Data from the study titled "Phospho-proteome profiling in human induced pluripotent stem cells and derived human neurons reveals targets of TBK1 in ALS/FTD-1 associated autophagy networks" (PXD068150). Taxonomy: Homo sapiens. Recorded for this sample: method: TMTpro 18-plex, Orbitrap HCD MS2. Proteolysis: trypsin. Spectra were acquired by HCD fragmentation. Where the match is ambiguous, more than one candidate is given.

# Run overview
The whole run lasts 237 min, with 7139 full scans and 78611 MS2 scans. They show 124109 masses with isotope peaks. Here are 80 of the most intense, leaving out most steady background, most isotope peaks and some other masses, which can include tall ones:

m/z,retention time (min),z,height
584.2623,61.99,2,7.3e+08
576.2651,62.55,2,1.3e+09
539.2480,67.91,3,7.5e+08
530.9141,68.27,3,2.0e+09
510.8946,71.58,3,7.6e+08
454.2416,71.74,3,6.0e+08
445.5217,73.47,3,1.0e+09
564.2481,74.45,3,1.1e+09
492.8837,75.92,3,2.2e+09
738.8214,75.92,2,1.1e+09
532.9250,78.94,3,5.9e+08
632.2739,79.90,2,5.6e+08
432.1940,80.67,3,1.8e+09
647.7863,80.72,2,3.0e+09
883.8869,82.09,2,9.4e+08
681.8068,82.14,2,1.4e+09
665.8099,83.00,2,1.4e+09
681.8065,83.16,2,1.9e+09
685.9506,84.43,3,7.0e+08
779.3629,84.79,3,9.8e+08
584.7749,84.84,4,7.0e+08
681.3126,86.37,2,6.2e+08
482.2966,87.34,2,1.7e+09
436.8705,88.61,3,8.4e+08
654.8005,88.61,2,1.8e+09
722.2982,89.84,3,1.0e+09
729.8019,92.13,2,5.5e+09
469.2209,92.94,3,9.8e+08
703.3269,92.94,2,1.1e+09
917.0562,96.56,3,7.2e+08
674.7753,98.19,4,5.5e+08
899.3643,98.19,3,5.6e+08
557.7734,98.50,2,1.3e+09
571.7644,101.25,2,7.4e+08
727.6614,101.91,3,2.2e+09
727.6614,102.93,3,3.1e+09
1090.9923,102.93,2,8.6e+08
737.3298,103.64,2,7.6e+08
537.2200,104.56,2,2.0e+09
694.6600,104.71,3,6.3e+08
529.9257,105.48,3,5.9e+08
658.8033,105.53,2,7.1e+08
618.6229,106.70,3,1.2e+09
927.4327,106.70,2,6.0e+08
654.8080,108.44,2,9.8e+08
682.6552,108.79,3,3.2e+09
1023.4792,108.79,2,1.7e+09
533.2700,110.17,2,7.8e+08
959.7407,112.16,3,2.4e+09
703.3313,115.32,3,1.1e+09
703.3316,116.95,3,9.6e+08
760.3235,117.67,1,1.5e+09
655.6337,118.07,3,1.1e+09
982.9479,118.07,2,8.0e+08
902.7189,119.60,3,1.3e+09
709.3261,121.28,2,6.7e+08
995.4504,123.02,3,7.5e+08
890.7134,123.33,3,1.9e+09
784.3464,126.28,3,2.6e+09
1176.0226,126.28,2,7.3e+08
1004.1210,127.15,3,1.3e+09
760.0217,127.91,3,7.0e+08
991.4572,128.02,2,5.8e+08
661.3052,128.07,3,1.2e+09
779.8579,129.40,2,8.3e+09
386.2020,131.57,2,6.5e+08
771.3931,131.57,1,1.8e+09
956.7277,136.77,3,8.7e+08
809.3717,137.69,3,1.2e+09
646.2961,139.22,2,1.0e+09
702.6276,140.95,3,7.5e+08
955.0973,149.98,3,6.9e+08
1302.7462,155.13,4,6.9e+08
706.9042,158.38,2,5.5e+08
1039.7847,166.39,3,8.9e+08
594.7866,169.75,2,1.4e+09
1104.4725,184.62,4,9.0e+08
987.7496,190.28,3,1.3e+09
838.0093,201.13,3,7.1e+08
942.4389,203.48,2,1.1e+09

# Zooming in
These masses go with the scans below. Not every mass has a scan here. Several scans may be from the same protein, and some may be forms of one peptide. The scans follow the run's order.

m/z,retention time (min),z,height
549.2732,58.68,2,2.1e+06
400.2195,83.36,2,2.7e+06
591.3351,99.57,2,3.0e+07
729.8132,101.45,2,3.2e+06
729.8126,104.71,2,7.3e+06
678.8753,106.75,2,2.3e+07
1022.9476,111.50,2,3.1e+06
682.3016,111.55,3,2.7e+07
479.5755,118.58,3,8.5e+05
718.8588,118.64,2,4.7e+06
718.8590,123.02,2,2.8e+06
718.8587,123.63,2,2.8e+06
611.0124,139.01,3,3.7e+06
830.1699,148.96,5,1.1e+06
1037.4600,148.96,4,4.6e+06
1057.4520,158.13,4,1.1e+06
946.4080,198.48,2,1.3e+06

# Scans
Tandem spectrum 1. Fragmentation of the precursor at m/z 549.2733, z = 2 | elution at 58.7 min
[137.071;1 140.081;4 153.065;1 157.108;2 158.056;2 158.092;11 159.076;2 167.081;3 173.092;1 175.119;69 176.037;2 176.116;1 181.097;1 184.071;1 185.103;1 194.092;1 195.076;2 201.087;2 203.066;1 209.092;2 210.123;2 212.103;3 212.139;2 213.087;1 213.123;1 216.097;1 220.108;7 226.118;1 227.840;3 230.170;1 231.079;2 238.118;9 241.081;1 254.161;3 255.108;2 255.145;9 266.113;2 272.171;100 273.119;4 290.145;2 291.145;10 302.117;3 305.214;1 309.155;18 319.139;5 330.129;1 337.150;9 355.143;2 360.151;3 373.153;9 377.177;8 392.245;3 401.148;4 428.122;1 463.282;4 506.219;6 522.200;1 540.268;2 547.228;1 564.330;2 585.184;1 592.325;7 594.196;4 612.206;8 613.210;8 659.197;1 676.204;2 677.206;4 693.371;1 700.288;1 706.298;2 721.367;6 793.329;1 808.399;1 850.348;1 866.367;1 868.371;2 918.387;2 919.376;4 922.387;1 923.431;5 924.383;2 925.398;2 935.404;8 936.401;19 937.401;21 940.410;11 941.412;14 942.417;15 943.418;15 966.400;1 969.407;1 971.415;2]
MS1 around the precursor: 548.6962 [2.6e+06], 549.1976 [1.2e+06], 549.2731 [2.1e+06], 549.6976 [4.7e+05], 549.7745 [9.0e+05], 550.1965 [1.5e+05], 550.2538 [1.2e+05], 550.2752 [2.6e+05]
Proposed peptide: (+304.21)-SAEESDR, probability 99%
Fragment annotation: y1-H2O at 157.108, y1-NH3 at 158.092, y1 at 175.119, y2-NH3 at 273.119, y2 at 290.145, tag ion at 305.214, int AEE at 330.129, y3-NH3 at 360.151, y3 at 377.177, b1 at 392.245, b2 at 463.282, y4 at 506.219, parent-H2O++ at 540.268, a3 at 564.330, b3 at 592.325, a4 at 693.371, y6 at 706.298, b4 at 721.367, b5 at 808.399, b6 at 923.431

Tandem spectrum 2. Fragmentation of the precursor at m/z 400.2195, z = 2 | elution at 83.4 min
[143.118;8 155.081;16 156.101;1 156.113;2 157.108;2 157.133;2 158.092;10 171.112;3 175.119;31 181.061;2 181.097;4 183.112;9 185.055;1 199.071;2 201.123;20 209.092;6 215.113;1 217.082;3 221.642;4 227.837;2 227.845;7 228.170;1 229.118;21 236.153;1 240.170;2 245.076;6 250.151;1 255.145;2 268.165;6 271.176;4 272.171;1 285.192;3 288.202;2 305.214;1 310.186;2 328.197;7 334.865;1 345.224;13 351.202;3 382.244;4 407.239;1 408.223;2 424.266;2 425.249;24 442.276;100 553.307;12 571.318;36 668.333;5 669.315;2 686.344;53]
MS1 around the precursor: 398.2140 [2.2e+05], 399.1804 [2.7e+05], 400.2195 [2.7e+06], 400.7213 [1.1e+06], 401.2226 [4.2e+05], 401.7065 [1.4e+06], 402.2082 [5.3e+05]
Proposed peptide: (+42.01)-SEVPVAR, probability 95%
Fragment annotation: int VA-CO at 143.118, y1-H2O at 157.108, y1-NH3 at 158.092, int VA at 171.112, y1 at 175.119, int EV-CO at 201.123, y4++ at 221.642, int EV at 229.118, int PVA at 268.165, y5++ at 271.176, y3-NH3 at 328.197, y3 at 345.224, y4-H2O at 424.266, y4-NH3 at 425.249, y4 at 442.276

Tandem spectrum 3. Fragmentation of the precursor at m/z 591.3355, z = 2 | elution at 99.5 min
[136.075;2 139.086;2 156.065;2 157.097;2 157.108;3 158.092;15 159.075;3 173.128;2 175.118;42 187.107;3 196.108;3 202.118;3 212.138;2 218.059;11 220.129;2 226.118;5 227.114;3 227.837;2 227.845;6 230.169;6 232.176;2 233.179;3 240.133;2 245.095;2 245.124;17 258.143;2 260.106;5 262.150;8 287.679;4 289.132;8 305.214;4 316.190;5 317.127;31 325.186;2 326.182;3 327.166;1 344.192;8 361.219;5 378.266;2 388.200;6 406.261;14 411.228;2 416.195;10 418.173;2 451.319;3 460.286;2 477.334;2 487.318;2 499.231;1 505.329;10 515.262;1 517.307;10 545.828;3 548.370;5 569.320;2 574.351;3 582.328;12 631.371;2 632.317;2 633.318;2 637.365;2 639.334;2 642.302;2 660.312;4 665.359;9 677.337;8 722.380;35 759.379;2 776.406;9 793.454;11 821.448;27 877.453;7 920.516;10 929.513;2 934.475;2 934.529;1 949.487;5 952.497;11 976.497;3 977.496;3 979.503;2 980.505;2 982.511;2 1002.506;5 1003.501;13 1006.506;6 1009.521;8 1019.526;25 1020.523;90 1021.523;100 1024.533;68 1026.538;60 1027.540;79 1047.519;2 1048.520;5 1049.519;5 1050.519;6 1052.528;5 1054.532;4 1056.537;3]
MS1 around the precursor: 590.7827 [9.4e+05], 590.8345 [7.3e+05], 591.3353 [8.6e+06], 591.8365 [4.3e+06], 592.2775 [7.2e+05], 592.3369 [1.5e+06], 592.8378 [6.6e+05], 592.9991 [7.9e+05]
Proposed peptide: (+304.21)-TVC(+57.02)GVVSR, probability 99%
Fragment annotation: y1-H2O at 157.108, y1-NH3 at 158.092, y1 at 175.118, y2-NH3 at 245.124, y2 at 262.150, tag ion at 305.214, int VC(+57.02)G at 317.127, y3-NH3 at 344.192, y3 at 361.219, a1 at 378.266, b1 at 406.261, int VC(+57.02)GV at 416.195, y4 at 460.286, a2 at 477.334, b2-H2O at 487.318, b2 at 505.329, y5 at 517.307, parent-H2O++ at 582.328, a3 at 637.365, y6-NH3 at 660.312, b3 at 665.359, y6 at 677.337, b4 at 722.380, y7-NH3 at 759.379, y7 at 776.406, a5 at 793.454, b5 at 821.448, b6 at 920.516

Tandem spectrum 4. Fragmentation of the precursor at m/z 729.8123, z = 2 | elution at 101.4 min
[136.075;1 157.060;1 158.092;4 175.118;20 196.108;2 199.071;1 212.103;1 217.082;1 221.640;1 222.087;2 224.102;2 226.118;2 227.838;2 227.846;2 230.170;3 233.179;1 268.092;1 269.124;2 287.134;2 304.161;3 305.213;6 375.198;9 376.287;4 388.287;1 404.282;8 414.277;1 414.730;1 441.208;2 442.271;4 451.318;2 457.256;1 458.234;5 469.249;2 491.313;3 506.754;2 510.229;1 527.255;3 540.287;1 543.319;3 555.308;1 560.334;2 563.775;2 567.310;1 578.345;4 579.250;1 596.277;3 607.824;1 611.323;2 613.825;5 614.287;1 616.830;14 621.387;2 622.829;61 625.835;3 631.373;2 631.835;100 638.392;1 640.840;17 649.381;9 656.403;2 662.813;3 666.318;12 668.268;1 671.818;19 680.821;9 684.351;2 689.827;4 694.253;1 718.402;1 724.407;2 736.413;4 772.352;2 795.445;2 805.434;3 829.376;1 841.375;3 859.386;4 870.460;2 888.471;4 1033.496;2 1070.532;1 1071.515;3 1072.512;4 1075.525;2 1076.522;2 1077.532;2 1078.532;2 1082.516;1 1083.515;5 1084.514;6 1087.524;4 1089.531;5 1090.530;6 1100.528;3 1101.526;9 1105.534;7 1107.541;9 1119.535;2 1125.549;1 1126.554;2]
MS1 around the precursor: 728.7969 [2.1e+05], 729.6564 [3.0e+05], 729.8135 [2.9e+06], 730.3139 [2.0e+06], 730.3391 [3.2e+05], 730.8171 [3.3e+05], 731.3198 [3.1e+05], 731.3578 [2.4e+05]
Proposed peptide: (+304.21)-VSSASS(+79.97)T(+79.97)AER, probability 90%; alternatively (+304.21)-VSSAS(+79.97)ST(+79.97)AER, probability 10%
Same sequence; the site is what is uncertain.
Fragment annotation (top candidate): y1-NH3 at 158.092, y1 at 175.118, y2-NH3 at 287.134, y2 at 304.161, tag ion at 305.213, y3 at 375.198, a1 at 376.287, b1 at 404.282, y4-H3PO4 at 458.234, b2 at 491.313, b3-H2O at 560.334, b3 at 578.345, a4 at 621.387, b4-H2O at 631.373, b4 at 649.381, parent-H3PO4++ at 680.821, b5-H2O at 718.402, b5 at 736.413, b6-H3PO4 at 805.434

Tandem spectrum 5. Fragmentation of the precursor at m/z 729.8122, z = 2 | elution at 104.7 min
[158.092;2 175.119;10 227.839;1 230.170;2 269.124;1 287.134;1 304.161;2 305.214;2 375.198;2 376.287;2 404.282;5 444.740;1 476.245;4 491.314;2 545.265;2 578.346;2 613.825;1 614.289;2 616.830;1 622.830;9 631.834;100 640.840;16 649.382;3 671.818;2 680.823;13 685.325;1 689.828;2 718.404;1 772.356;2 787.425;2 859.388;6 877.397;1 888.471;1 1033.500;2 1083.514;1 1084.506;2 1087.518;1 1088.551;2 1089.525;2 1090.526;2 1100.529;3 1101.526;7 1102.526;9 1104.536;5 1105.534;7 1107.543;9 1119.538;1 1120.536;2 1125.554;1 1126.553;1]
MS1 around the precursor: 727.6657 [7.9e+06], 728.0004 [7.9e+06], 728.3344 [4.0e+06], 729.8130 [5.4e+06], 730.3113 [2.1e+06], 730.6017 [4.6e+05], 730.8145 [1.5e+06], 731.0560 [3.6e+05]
The same precursor as scan 4, but 3 min later. A modification may sit on another residue here, which would move the fragments between the two sites. Shared peaks include scan 4's b1, b2, b3, b4, y1, y2 and y3.
Proposed peptide: (+304.21)-VSSAS(+79.97)S(+79.97)TAER, probability 95%
Fragment annotation: y1-NH3 at 158.092, y1 at 175.119, y2-NH3 at 287.134, y2 at 304.161, tag ion at 305.214, y3 at 375.198, a1 at 376.287, b1 at 404.282, y4 at 476.245, b2 at 491.314, y5-H3PO4 at 545.265, b3 at 578.346, b4 at 649.382, parent-H3PO4++ at 680.823, b5-H3PO4 at 718.404

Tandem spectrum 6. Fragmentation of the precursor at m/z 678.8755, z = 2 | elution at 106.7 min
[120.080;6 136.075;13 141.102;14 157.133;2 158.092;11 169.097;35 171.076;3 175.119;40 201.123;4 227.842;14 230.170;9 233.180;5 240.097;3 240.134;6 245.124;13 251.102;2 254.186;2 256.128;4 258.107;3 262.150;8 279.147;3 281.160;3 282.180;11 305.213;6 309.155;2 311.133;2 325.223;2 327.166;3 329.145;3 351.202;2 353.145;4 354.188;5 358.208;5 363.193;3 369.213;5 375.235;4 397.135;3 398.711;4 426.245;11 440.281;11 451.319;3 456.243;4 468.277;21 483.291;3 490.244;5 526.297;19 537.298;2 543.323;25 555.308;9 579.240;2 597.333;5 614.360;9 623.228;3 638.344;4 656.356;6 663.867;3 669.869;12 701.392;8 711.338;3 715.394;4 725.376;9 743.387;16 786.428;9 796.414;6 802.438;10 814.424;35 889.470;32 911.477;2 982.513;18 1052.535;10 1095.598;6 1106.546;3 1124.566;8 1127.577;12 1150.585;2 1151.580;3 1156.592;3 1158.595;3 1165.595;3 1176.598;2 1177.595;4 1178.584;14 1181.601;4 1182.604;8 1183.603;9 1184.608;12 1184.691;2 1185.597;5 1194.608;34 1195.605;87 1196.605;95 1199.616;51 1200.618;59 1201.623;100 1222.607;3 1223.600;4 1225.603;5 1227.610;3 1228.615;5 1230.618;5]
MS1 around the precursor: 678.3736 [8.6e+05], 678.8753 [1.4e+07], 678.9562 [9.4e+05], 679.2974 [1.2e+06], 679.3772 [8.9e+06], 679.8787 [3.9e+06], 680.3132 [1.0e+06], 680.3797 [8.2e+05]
Proposed peptide: (+304.21)-YSTSAPAISR, probability 99%
Fragment annotation: imm Y at 136.075, y1-NH3 at 158.092, y1 at 175.119, int APA at 240.134, y2-NH3 at 245.124, int SAP at 256.128, y2 at 262.150, int PAI at 282.180, tag ion at 305.213, int SAPA at 327.166, y7++ at 351.202, y3-NH3 at 358.208, int PAIS at 369.213, y3 at 375.235, a1 at 440.281, b1 at 468.277, y5-NH3 at 526.297, b2-H2O at 537.298, y5 at 543.323, b2 at 555.308, y6-NH3 at 597.333, y6 at 614.360, b3-H2O at 638.344, b3 at 656.356, parent-H2O++ at 669.869, y7 at 701.392, a4 at 715.394, b4-H2O at 725.376, b4 at 743.387, a5 at 786.428, b5-H2O at 796.414, y8 at 802.438, b5 at 814.424, y9 at 889.470, b6 at 911.477, b7 at 982.513, b8 at 1095.598

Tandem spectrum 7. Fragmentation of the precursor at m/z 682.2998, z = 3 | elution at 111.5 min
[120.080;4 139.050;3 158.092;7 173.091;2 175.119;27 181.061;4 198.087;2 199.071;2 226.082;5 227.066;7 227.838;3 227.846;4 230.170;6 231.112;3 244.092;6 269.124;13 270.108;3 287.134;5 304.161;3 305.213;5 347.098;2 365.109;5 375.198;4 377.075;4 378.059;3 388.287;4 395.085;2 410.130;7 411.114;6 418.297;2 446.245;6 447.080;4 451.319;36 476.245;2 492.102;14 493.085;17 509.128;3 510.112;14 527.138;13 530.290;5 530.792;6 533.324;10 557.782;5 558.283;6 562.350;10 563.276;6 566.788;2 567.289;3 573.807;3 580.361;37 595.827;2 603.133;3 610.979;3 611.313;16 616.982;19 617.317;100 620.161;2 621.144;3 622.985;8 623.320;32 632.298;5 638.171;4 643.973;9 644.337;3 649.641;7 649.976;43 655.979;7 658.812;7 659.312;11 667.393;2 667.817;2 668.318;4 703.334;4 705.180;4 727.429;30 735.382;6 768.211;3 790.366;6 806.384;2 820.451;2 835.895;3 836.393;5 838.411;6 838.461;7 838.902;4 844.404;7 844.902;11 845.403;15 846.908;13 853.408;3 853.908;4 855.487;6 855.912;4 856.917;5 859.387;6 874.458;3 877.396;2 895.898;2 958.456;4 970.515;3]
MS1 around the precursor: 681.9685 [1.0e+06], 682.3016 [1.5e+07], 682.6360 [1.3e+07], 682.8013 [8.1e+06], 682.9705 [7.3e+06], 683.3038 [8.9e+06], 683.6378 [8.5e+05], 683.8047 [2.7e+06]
Relative to scan 4, this peptide measures about 586.27 Da heavier. Recurring here: that scan's y1, y2 and y3.
Proposed peptide: (+304.21)-LDSDRVS(+79.97)SAS(+79.97)STAER, probability 80%
Fragment annotation: y1-NH3 at 158.092, y1 at 175.119, y2-NH3 at 287.134, y2 at 304.161, tag ion at 305.213, y3 at 375.198, b1 at 418.297, b5++ at 446.245, y4 at 476.245, b7-H3PO4++ at 530.290, b7-H3PO4++ isotope at 530.792, b2 at 533.324, y5 at 563.276, b8-H3PO4++ at 573.807, y6-H3PO4 at 632.298, parent-H3PO4+++ at 649.641, y7-H3PO4 at 703.334, b4 at 735.382, y8-H3PO4 at 790.366, b5-NH3 at 874.458

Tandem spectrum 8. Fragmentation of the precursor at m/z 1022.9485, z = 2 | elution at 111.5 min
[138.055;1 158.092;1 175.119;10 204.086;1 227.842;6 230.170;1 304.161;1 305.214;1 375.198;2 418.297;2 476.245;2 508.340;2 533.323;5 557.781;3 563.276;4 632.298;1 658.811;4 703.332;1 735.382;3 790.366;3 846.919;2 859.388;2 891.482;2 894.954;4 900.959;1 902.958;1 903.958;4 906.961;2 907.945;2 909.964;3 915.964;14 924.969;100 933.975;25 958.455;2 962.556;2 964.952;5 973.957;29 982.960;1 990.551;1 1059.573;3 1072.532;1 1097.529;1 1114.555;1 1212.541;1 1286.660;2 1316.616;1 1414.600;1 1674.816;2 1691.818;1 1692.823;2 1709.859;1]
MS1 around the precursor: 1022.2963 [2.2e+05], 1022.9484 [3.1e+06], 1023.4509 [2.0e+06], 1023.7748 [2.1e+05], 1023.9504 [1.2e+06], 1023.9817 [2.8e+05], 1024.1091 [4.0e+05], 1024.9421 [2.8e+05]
Compared with scan 4, the neutral mass is about 586.27 Da heavier. The peaks in common include that scan's y1, y2 and y3. Shifted by that mass: that scan's b1 to 990.551 (b6 here).
Proposed peptide: (+304.21)-LDSDRVS(+79.97)SAS(+79.97)STAER, probability 85%; alternatively (+304.21)-LDSDRVS(+79.97)SASS(+79.97)TAER, probability 5%; alternatively (+304.21)-LDSDRVS(+79.97)S(+79.97)ASSTAER, probability 5%
Same sequence; the site is what is uncertain.
Fragment annotation (top candidate): y1-NH3 at 158.092, y1 at 175.119, y2 at 304.161, tag ion at 305.214, y3 at 375.198, b1 at 418.297, y4 at 476.245, b2 at 533.323, y5 at 563.276, y6-H3PO4 at 632.298, y7-H3PO4 at 703.332, b4 at 735.382, y8-H3PO4 at 790.366, b5 at 891.482, a6 at 962.556, parent-H3PO4++ at 973.957, b6 at 990.551, b7-H3PO4 at 1059.573, y11-H3PO4 at 1212.541, y13-H3PO4 at 1414.600

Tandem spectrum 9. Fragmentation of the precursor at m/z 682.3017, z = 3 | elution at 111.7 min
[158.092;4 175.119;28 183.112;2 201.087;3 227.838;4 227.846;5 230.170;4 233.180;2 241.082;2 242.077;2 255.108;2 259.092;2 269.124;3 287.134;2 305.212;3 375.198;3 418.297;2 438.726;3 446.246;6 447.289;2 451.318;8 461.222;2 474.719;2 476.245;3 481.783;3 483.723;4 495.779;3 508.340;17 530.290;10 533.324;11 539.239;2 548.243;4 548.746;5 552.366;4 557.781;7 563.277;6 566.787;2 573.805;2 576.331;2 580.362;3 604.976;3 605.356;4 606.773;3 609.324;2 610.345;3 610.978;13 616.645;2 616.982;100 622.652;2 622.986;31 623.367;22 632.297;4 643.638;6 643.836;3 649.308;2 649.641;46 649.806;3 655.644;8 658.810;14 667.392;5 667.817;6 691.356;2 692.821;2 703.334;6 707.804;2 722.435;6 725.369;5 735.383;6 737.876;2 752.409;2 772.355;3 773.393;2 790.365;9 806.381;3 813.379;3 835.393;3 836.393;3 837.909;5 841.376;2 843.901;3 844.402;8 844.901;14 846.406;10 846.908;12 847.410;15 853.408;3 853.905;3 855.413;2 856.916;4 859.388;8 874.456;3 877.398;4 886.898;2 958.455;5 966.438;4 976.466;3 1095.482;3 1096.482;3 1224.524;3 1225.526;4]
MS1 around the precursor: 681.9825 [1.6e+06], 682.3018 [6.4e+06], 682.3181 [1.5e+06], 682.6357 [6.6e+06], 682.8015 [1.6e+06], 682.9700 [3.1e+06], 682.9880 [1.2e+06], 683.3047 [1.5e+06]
Same neutral mass as scan 8, at another charge and at about the same time. The peaks in common include scan 8's b1, b2, b4, y1, y3, y4 and y5.
Proposed peptide: (+304.21)-LDSDRVS(+79.97)SAS(+79.97)STAER, probability 95%
Fragment annotation: y1-NH3 at 158.092, y1 at 175.119, y2-NH3 at 287.134, tag ion at 305.212, y3 at 375.198, b1 at 418.297, b5++ at 446.246, y4 at 476.245, b6++ at 495.779, b7-H3PO4++ at 530.290, b2 at 533.324, y5 at 563.277, b8-H3PO4++ at 573.805, y11-H3PO4++ at 606.773, b9-H3PO4++ at 609.324, y6-H3PO4 at 632.297, b9-H2O++ at 649.308, parent-H3PO4+++ at 649.641, b9-H2O++ isotope at 649.806, b10-H3PO4++ at 692.821, y7-H3PO4 at 703.334, y13-H3PO4++ at 707.804, b4 at 735.383, y8-H3PO4 at 790.365, b5-NH3 at 874.456, b14-H3PO4++ at 886.898

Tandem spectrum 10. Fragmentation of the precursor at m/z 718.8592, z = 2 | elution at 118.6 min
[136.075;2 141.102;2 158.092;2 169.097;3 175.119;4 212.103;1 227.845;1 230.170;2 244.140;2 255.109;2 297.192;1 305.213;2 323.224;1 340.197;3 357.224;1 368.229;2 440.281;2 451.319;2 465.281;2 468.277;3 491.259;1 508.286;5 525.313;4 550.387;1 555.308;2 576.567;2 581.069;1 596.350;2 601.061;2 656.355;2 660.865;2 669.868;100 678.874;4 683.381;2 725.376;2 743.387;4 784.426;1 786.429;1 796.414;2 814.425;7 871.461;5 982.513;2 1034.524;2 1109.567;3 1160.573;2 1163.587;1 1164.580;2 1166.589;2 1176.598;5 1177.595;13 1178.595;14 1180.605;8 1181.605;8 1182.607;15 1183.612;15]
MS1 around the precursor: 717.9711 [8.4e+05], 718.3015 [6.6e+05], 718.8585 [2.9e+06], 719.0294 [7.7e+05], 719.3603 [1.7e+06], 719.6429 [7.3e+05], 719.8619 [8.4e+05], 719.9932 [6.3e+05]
Compared with scan 6, this peptide measures about 79.97 Da heavier. Shared peaks include that scan's b1, b2, b3, b4, b5, b7 and y1.
Proposed peptide: (+304.21)-YSTSAPAIS(+79.97)R, probability 99%
Fragment annotation: imm Y at 136.075, int AP-CO at 141.102, y1-NH3 at 158.092, int AP at 169.097, y1 at 175.119, y2-H3PO4 at 244.140, tag ion at 305.213, y3-H3PO4 at 357.224, a1 at 440.281, b1 at 468.277, y5-H3PO4 at 525.313, b2 at 555.308, y6-H3PO4 at 596.350, b3 at 656.355, parent-H3PO4++ at 669.868, y7-H3PO4 at 683.381, b4-H2O at 725.376, b4 at 743.387, y8-H3PO4 at 784.426, a5 at 786.429, b5-H2O at 796.414, b5 at 814.425, y9-H3PO4 at 871.461, b7 at 982.513

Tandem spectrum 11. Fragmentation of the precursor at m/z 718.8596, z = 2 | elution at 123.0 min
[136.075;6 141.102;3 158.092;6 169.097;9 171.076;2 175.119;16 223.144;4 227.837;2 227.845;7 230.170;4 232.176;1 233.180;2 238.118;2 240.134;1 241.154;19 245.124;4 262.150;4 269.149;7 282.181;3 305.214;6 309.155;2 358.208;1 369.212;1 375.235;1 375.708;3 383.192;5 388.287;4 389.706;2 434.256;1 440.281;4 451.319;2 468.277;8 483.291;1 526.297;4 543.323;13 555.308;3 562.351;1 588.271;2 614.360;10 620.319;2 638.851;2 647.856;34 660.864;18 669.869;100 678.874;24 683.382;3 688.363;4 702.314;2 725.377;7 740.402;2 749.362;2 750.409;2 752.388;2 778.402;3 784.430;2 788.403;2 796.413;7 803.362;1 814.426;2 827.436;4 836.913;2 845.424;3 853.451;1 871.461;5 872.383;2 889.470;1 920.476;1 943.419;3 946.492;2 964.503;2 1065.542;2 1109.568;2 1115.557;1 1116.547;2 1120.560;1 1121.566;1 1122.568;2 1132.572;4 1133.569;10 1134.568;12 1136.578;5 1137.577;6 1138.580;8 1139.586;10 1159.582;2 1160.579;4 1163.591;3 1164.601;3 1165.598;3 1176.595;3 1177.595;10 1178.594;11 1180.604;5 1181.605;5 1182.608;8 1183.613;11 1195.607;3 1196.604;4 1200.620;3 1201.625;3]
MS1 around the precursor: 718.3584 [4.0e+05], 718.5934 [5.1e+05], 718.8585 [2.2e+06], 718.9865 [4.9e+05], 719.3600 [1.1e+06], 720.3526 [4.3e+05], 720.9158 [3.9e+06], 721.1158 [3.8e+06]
The same precursor as scan 10, but 4 min later. A modification may sit on another residue here, which would move the fragments between the two sites. Shared peaks include scan 10's b1, b2 and y1.
Proposed peptide: (+304.21)-YSTS(+79.97)APAISR, probability 85%; alternatively (+304.21)-YST(+79.97)SAPAISR, probability 10%
Same sequence; the site is what is uncertain.
Fragment annotation (top candidate): imm Y at 136.075, y1-NH3 at 158.092, y1 at 175.119, int APA at 240.134, y2-NH3 at 245.124, y2 at 262.150, int PAI at 282.181, tag ion at 305.214, y3-NH3 at 358.208, int PAIS at 369.212, y3 at 375.235, a1 at 440.281, b1 at 468.277, y5-NH3 at 526.297, y5 at 543.323, b2 at 555.308, y6 at 614.360, parent-H3PO4++ at 669.869, y7-H3PO4 at 683.382, b4-H3PO4 at 725.377, y8-H3PO4 at 784.430, b5-H3PO4 at 796.413, y9-H3PO4 at 871.461, b7-H3PO4 at 964.503

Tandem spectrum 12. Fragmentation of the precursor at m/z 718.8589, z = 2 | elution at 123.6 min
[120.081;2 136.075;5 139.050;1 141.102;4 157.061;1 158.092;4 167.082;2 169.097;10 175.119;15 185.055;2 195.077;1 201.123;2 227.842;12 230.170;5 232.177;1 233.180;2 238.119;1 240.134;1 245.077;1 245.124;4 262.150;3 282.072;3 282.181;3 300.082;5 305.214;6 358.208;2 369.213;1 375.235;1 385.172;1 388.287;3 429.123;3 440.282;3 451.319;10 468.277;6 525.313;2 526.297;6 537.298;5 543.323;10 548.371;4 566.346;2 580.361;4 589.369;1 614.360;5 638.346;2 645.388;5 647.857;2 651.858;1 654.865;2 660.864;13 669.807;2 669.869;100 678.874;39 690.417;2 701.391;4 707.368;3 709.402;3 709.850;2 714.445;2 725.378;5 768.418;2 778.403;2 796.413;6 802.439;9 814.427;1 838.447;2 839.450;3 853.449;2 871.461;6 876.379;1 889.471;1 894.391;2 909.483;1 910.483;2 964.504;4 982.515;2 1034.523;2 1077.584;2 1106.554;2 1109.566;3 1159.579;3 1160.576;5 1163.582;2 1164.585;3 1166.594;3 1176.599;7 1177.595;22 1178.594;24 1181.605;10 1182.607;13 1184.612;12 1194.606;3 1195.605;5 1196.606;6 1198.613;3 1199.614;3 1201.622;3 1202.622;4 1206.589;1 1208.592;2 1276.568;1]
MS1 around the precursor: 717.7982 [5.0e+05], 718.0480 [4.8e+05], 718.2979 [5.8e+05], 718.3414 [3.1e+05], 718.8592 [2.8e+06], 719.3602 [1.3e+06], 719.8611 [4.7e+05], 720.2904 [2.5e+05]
The same precursor as scan 11. A modification may sit on another residue here, which would move the fragments between the two sites. Shared peaks include that scan's b1, y1, y2, y3, y5 and y6.
Proposed peptide: (+304.21)-YS(+79.97)TSAPAISR, probability 99%
Fragment annotation: imm Y at 136.075, y1-NH3 at 158.092, y1 at 175.119, int APA at 240.134, y2-NH3 at 245.124, y2 at 262.150, int PAI at 282.181, tag ion at 305.214, y3-NH3 at 358.208, int PAIS at 369.213, y3 at 375.235, a1 at 440.282, b1 at 468.277, y5-H2O at 525.313, y5-NH3 at 526.297, b2-H3PO4 at 537.298, y5 at 543.323, y6 at 614.360, b3-H3PO4 at 638.346, parent-H3PO4++ at 669.869, y7 at 701.391, parent-H2O++ at 709.850, b4-H3PO4 at 725.378, b5-H3PO4 at 796.413, y8 at 802.439, y9-H3PO4 at 871.461, b5-H2O at 876.379, b5 at 894.391, b7-H3PO4 at 964.504, b8-H3PO4 at 1077.584

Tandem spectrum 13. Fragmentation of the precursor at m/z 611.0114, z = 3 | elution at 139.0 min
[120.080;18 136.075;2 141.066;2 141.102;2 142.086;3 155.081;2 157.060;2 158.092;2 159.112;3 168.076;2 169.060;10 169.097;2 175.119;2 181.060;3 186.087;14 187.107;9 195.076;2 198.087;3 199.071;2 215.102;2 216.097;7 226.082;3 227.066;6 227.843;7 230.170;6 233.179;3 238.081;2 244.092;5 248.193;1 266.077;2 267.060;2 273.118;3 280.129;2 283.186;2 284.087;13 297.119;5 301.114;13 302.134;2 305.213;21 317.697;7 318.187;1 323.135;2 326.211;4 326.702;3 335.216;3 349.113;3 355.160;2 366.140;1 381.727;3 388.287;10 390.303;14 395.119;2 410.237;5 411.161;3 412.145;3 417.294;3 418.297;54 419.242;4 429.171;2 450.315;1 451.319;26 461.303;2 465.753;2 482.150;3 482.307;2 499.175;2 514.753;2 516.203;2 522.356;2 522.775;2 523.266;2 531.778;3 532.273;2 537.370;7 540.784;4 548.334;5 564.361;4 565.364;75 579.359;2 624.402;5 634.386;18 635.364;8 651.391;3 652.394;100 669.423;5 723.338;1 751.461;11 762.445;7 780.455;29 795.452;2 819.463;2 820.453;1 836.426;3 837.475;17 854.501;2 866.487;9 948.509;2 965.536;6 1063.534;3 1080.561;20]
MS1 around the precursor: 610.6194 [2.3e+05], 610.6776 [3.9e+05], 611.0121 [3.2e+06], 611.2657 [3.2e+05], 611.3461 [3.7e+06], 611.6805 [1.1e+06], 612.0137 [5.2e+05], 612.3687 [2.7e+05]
Proposed peptide: (+304.21)-LFSQGQDVSNK(+304.21), probability 99%
Fragment annotation: imm F at 120.080, int QG-CO at 158.092, int VS-CO at 159.112, int VS-H2O at 169.097, int QG at 186.087, int VS at 187.107, int SQ-H2O at 198.087, int DV at 215.102, int SQ at 216.097, int QD at 244.092, int SQG at 273.118, y2++ at 283.186, int GQD at 301.114, int DVS at 302.134, tag ion at 305.213, y3-H2O++ at 317.697, y3-NH3++ at 318.187, y3++ at 326.702, a1 at 390.303, b1 at 418.297, int QGQD at 429.171, y1 at 451.319, a2 at 537.370, y2-NH3 at 548.334, b2 at 565.364, a3 at 624.402, b3-H2O at 634.386, y3-NH3 at 635.364, b3 at 652.394, y4 at 751.461, b4-H2O at 762.445, b4 at 780.455, b5-H2O at 819.463, b5-NH3 at 820.453, b5 at 837.475, y5 at 866.487, b6-NH3 at 948.509, b6 at 965.536, b7-NH3 at 1063.534, b7 at 1080.561

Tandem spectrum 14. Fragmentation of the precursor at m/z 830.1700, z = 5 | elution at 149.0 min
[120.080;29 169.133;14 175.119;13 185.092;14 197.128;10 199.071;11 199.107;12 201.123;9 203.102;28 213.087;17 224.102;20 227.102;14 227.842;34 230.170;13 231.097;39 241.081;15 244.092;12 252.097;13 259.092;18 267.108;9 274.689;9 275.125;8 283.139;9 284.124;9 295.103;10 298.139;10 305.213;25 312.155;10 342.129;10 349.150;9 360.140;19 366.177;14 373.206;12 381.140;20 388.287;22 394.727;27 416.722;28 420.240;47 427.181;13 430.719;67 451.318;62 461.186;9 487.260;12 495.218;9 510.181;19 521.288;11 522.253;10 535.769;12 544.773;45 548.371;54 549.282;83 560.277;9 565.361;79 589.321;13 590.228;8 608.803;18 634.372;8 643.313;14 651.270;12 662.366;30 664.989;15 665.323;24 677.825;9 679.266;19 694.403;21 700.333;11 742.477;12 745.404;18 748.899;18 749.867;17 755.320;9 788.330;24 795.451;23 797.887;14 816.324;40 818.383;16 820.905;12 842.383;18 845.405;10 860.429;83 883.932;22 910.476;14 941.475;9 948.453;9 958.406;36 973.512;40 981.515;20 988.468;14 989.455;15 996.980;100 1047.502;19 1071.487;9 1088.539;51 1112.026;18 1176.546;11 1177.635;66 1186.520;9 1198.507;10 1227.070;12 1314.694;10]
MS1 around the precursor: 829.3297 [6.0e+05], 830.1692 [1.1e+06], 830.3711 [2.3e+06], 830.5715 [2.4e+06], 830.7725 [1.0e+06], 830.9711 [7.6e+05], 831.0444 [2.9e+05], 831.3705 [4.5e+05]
Proposed peptide: (+304.21)-DELT(+79.97)DLDQS(+79.97)NVTEETPEGEEHHPVADTENK(+304.21), probability 90%; alternatively (+304.21)-DELT(+79.97)DLDQSNVT(+79.97)EETPEGEEHHPVADTENK(+304.21), probability 10%
Same sequence; the site is what is uncertain.
Fragment annotation (top candidate): int PV-CO at 169.133, int PV at 197.128, int TP at 199.107, int VT at 201.123, int TE-CO at 203.102, int TE-H2O at 213.087, int PE at 227.102, int TE at 231.097, int EE-H2O at 241.081, int DQ at 244.092, int EE at 259.092, int EH at 267.108, int HH at 275.125, int PEG at 284.124, int LT(+79.97) at 295.103, tag ion at 305.213, int TEE-H2O at 342.129, int TEE at 360.140, b1 at 420.240, y1 at 451.318, int TEET at 461.186, a2 at 521.288, b2 at 549.282, y2 at 565.361, y8++ at 589.321, a3 at 634.372, b3 at 662.366, y15+++ at 664.989, y15+++ isotope at 665.323, int PEGEEH at 679.266, y3 at 694.403, b4-H3PO4 at 745.404, y4 at 795.451, y19+++ at 818.383, b5-H3PO4 at 860.429, y13++ at 883.932, y5 at 910.476, y14++ at 948.453, b5 at 958.406, b6-H3PO4 at 973.512, y6 at 981.515, y15-NH3++ at 988.468, y15++ at 996.980, y16++ at 1047.502, b6 at 1071.487, b7-H3PO4 at 1088.539, y17++ at 1112.026, y18++ at 1176.546, y8 at 1177.635, b7 at 1186.520, y19++ at 1227.070, y9 at 1314.694

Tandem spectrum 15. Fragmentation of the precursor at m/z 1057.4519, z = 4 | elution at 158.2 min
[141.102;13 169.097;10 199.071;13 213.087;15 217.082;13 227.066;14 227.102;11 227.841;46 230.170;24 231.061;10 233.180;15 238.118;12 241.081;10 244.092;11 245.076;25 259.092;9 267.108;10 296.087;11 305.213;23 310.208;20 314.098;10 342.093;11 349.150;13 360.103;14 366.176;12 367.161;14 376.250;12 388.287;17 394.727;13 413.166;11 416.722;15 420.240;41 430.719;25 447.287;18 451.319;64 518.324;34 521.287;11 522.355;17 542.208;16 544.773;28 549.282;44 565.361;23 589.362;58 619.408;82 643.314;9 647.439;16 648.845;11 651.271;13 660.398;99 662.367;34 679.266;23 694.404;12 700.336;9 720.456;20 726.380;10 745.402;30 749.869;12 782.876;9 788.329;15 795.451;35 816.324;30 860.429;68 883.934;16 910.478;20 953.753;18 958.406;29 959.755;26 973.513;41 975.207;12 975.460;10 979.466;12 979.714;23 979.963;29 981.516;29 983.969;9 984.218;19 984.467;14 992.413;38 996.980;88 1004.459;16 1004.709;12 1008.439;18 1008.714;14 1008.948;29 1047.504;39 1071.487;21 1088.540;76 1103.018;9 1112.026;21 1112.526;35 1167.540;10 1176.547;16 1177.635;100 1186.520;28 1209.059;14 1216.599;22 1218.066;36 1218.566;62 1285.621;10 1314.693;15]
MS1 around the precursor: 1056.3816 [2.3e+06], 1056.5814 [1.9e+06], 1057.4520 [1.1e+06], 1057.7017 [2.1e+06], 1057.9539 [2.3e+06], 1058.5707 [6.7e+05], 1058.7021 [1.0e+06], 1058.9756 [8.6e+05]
Proposed peptide: (+304.21)-DELT(+79.97)DLDQS(+79.97)NVT(+79.97)EETPEGEEHHPVADTENK(+304.21), probability 45%; alternatively (+304.21)-DELT(+79.97)DLDQS(+79.97)NVTEET(+79.97)PEGEEHHPVADTENK(+304.21), probability 40%; alternatively (+304.21)-DELT(+79.97)DLDQSNVT(+79.97)EET(+79.97)PEGEEHHPVADTENK(+304.21), probability 10%
Same sequence; the site is what is uncertain.
Fragment annotation (top candidate): int DT-H2O at 199.071, int DT at 217.082, int PE at 227.102, int EE-H2O at 241.081, int DQ at 244.092, int EE at 259.092, int EH at 267.108, tag ion at 305.213, int PEGE at 413.166, b1 at 420.240, y1 at 451.319, a2 at 521.287, int PEGEE at 542.208, b2 at 549.282, y2 at 565.361, y9-H2O++ at 648.845, b3 at 662.367, int PEGEEH at 679.266, y3 at 694.404, y10++ at 726.380, b4-H3PO4 at 745.402, y4 at 795.451, b5-H3PO4 at 860.429, y13++ at 883.934, y5 at 910.478, b5 at 958.406, b6-H3PO4 at 973.513, y6 at 981.516, y15++ at 996.980, y16++ at 1047.504, b6 at 1071.487, b7-H3PO4 at 1088.540, y17-H2O++ at 1103.018, y17++ at 1112.026, y17++ isotope at 1112.526, y18-H2O++ at 1167.540, y18++ at 1176.547, y8 at 1177.635, b7 at 1186.520, b8-H3PO4 at 1216.599, y19-H3PO4++ at 1218.066, y19-H3PO4++ isotope at 1218.566, y9 at 1314.693

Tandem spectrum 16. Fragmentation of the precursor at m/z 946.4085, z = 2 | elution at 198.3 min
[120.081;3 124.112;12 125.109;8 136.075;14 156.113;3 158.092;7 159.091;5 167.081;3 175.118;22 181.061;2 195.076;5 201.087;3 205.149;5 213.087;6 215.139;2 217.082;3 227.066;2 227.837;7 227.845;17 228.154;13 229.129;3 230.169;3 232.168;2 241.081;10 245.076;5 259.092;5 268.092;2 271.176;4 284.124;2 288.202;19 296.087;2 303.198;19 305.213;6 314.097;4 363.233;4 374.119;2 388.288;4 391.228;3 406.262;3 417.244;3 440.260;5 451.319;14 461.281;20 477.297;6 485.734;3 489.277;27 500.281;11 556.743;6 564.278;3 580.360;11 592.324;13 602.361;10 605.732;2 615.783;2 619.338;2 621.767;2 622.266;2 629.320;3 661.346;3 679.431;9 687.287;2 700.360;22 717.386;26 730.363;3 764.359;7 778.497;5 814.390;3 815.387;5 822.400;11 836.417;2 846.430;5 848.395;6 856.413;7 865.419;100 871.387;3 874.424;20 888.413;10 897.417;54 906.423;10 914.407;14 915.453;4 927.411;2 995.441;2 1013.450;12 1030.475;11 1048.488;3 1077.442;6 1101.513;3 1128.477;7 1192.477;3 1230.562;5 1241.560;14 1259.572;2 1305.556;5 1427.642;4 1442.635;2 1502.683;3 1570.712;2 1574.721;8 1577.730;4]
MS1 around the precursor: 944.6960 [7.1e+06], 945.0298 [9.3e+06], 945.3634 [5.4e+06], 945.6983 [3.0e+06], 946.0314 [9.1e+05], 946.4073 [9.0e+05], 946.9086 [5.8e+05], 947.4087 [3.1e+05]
Proposed peptide: unassigned

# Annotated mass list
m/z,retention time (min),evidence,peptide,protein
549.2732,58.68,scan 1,(+304.21)-SAEESDR,AFDN
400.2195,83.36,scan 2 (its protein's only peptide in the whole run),(+42.01)-SEVPVAR,IGFBP1 (rests on one peptide)
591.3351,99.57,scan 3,(+304.21)-TVC(+57.02)GVVSR,HK1
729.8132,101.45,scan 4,(+304.21)-VSSASS(+79.97)T(+79.97)AER (site uncertain),AFDN
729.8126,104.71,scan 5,(+304.21)-VSSAS(+79.97)S(+79.97)TAER,AFDN
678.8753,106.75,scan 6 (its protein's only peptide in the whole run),(+304.21)-YSTSAPAISR,CLDN6 (rests on one peptide)
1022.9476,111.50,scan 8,(+304.21)-LDSDRVS(+79.97)SAS(+79.97)STAER (site uncertain),AFDN
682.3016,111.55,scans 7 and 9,(+304.21)-LDSDRVS(+79.97)SAS(+79.97)STAER,AFDN
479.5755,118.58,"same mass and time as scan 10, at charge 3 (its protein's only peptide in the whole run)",(+304.21)-YSTSAPAIS(+79.97)R,CLDN6 (rests on one peptide)
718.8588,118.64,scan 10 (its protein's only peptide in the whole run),(+304.21)-YSTSAPAIS(+79.97)R,CLDN6 (rests on one peptide)
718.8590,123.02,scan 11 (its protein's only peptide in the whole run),(+304.21)-YSTS(+79.97)APAISR (site uncertain),CLDN6 (rests on one peptide)
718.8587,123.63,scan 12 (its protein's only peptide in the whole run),(+304.21)-YS(+79.97)TSAPAISR,CLDN6 (rests on one peptide)
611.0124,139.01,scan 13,(+304.21)-LFSQGQDVSNK(+304.21),AFDN
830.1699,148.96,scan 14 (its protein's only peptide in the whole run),(+304.21)-DELT(+79.97)DLDQS(+79.97)NVTEETPEGEEHHPVADTENK(+304.21) (site uncertain),SERBP1 (rests on one peptide)
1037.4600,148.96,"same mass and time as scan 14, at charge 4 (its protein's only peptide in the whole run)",(+304.21)-DELT(+79.97)DLDQS(+79.97)NVTEETPEGEEHHPVADTENK(+304.21) (site uncertain),SERBP1 (rests on one peptide)
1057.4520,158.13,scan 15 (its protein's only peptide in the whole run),(+304.21)-DELT(+79.97)DLDQS(+79.97)NVT(+79.97)EETPEGEEHHPVADTENK(+304.21) (site uncertain),SERBP1 (rests on one peptide)
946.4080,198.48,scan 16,unassigned,-

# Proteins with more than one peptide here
- Scans 1, 4, 5, 8, 9 and 13: 4 peptides of Afadin (AFDN, P55196). These scans cover residues 555-569, 1550-1556 and 1797-1807 of its 1824 residues. Scan 7 may belong here too.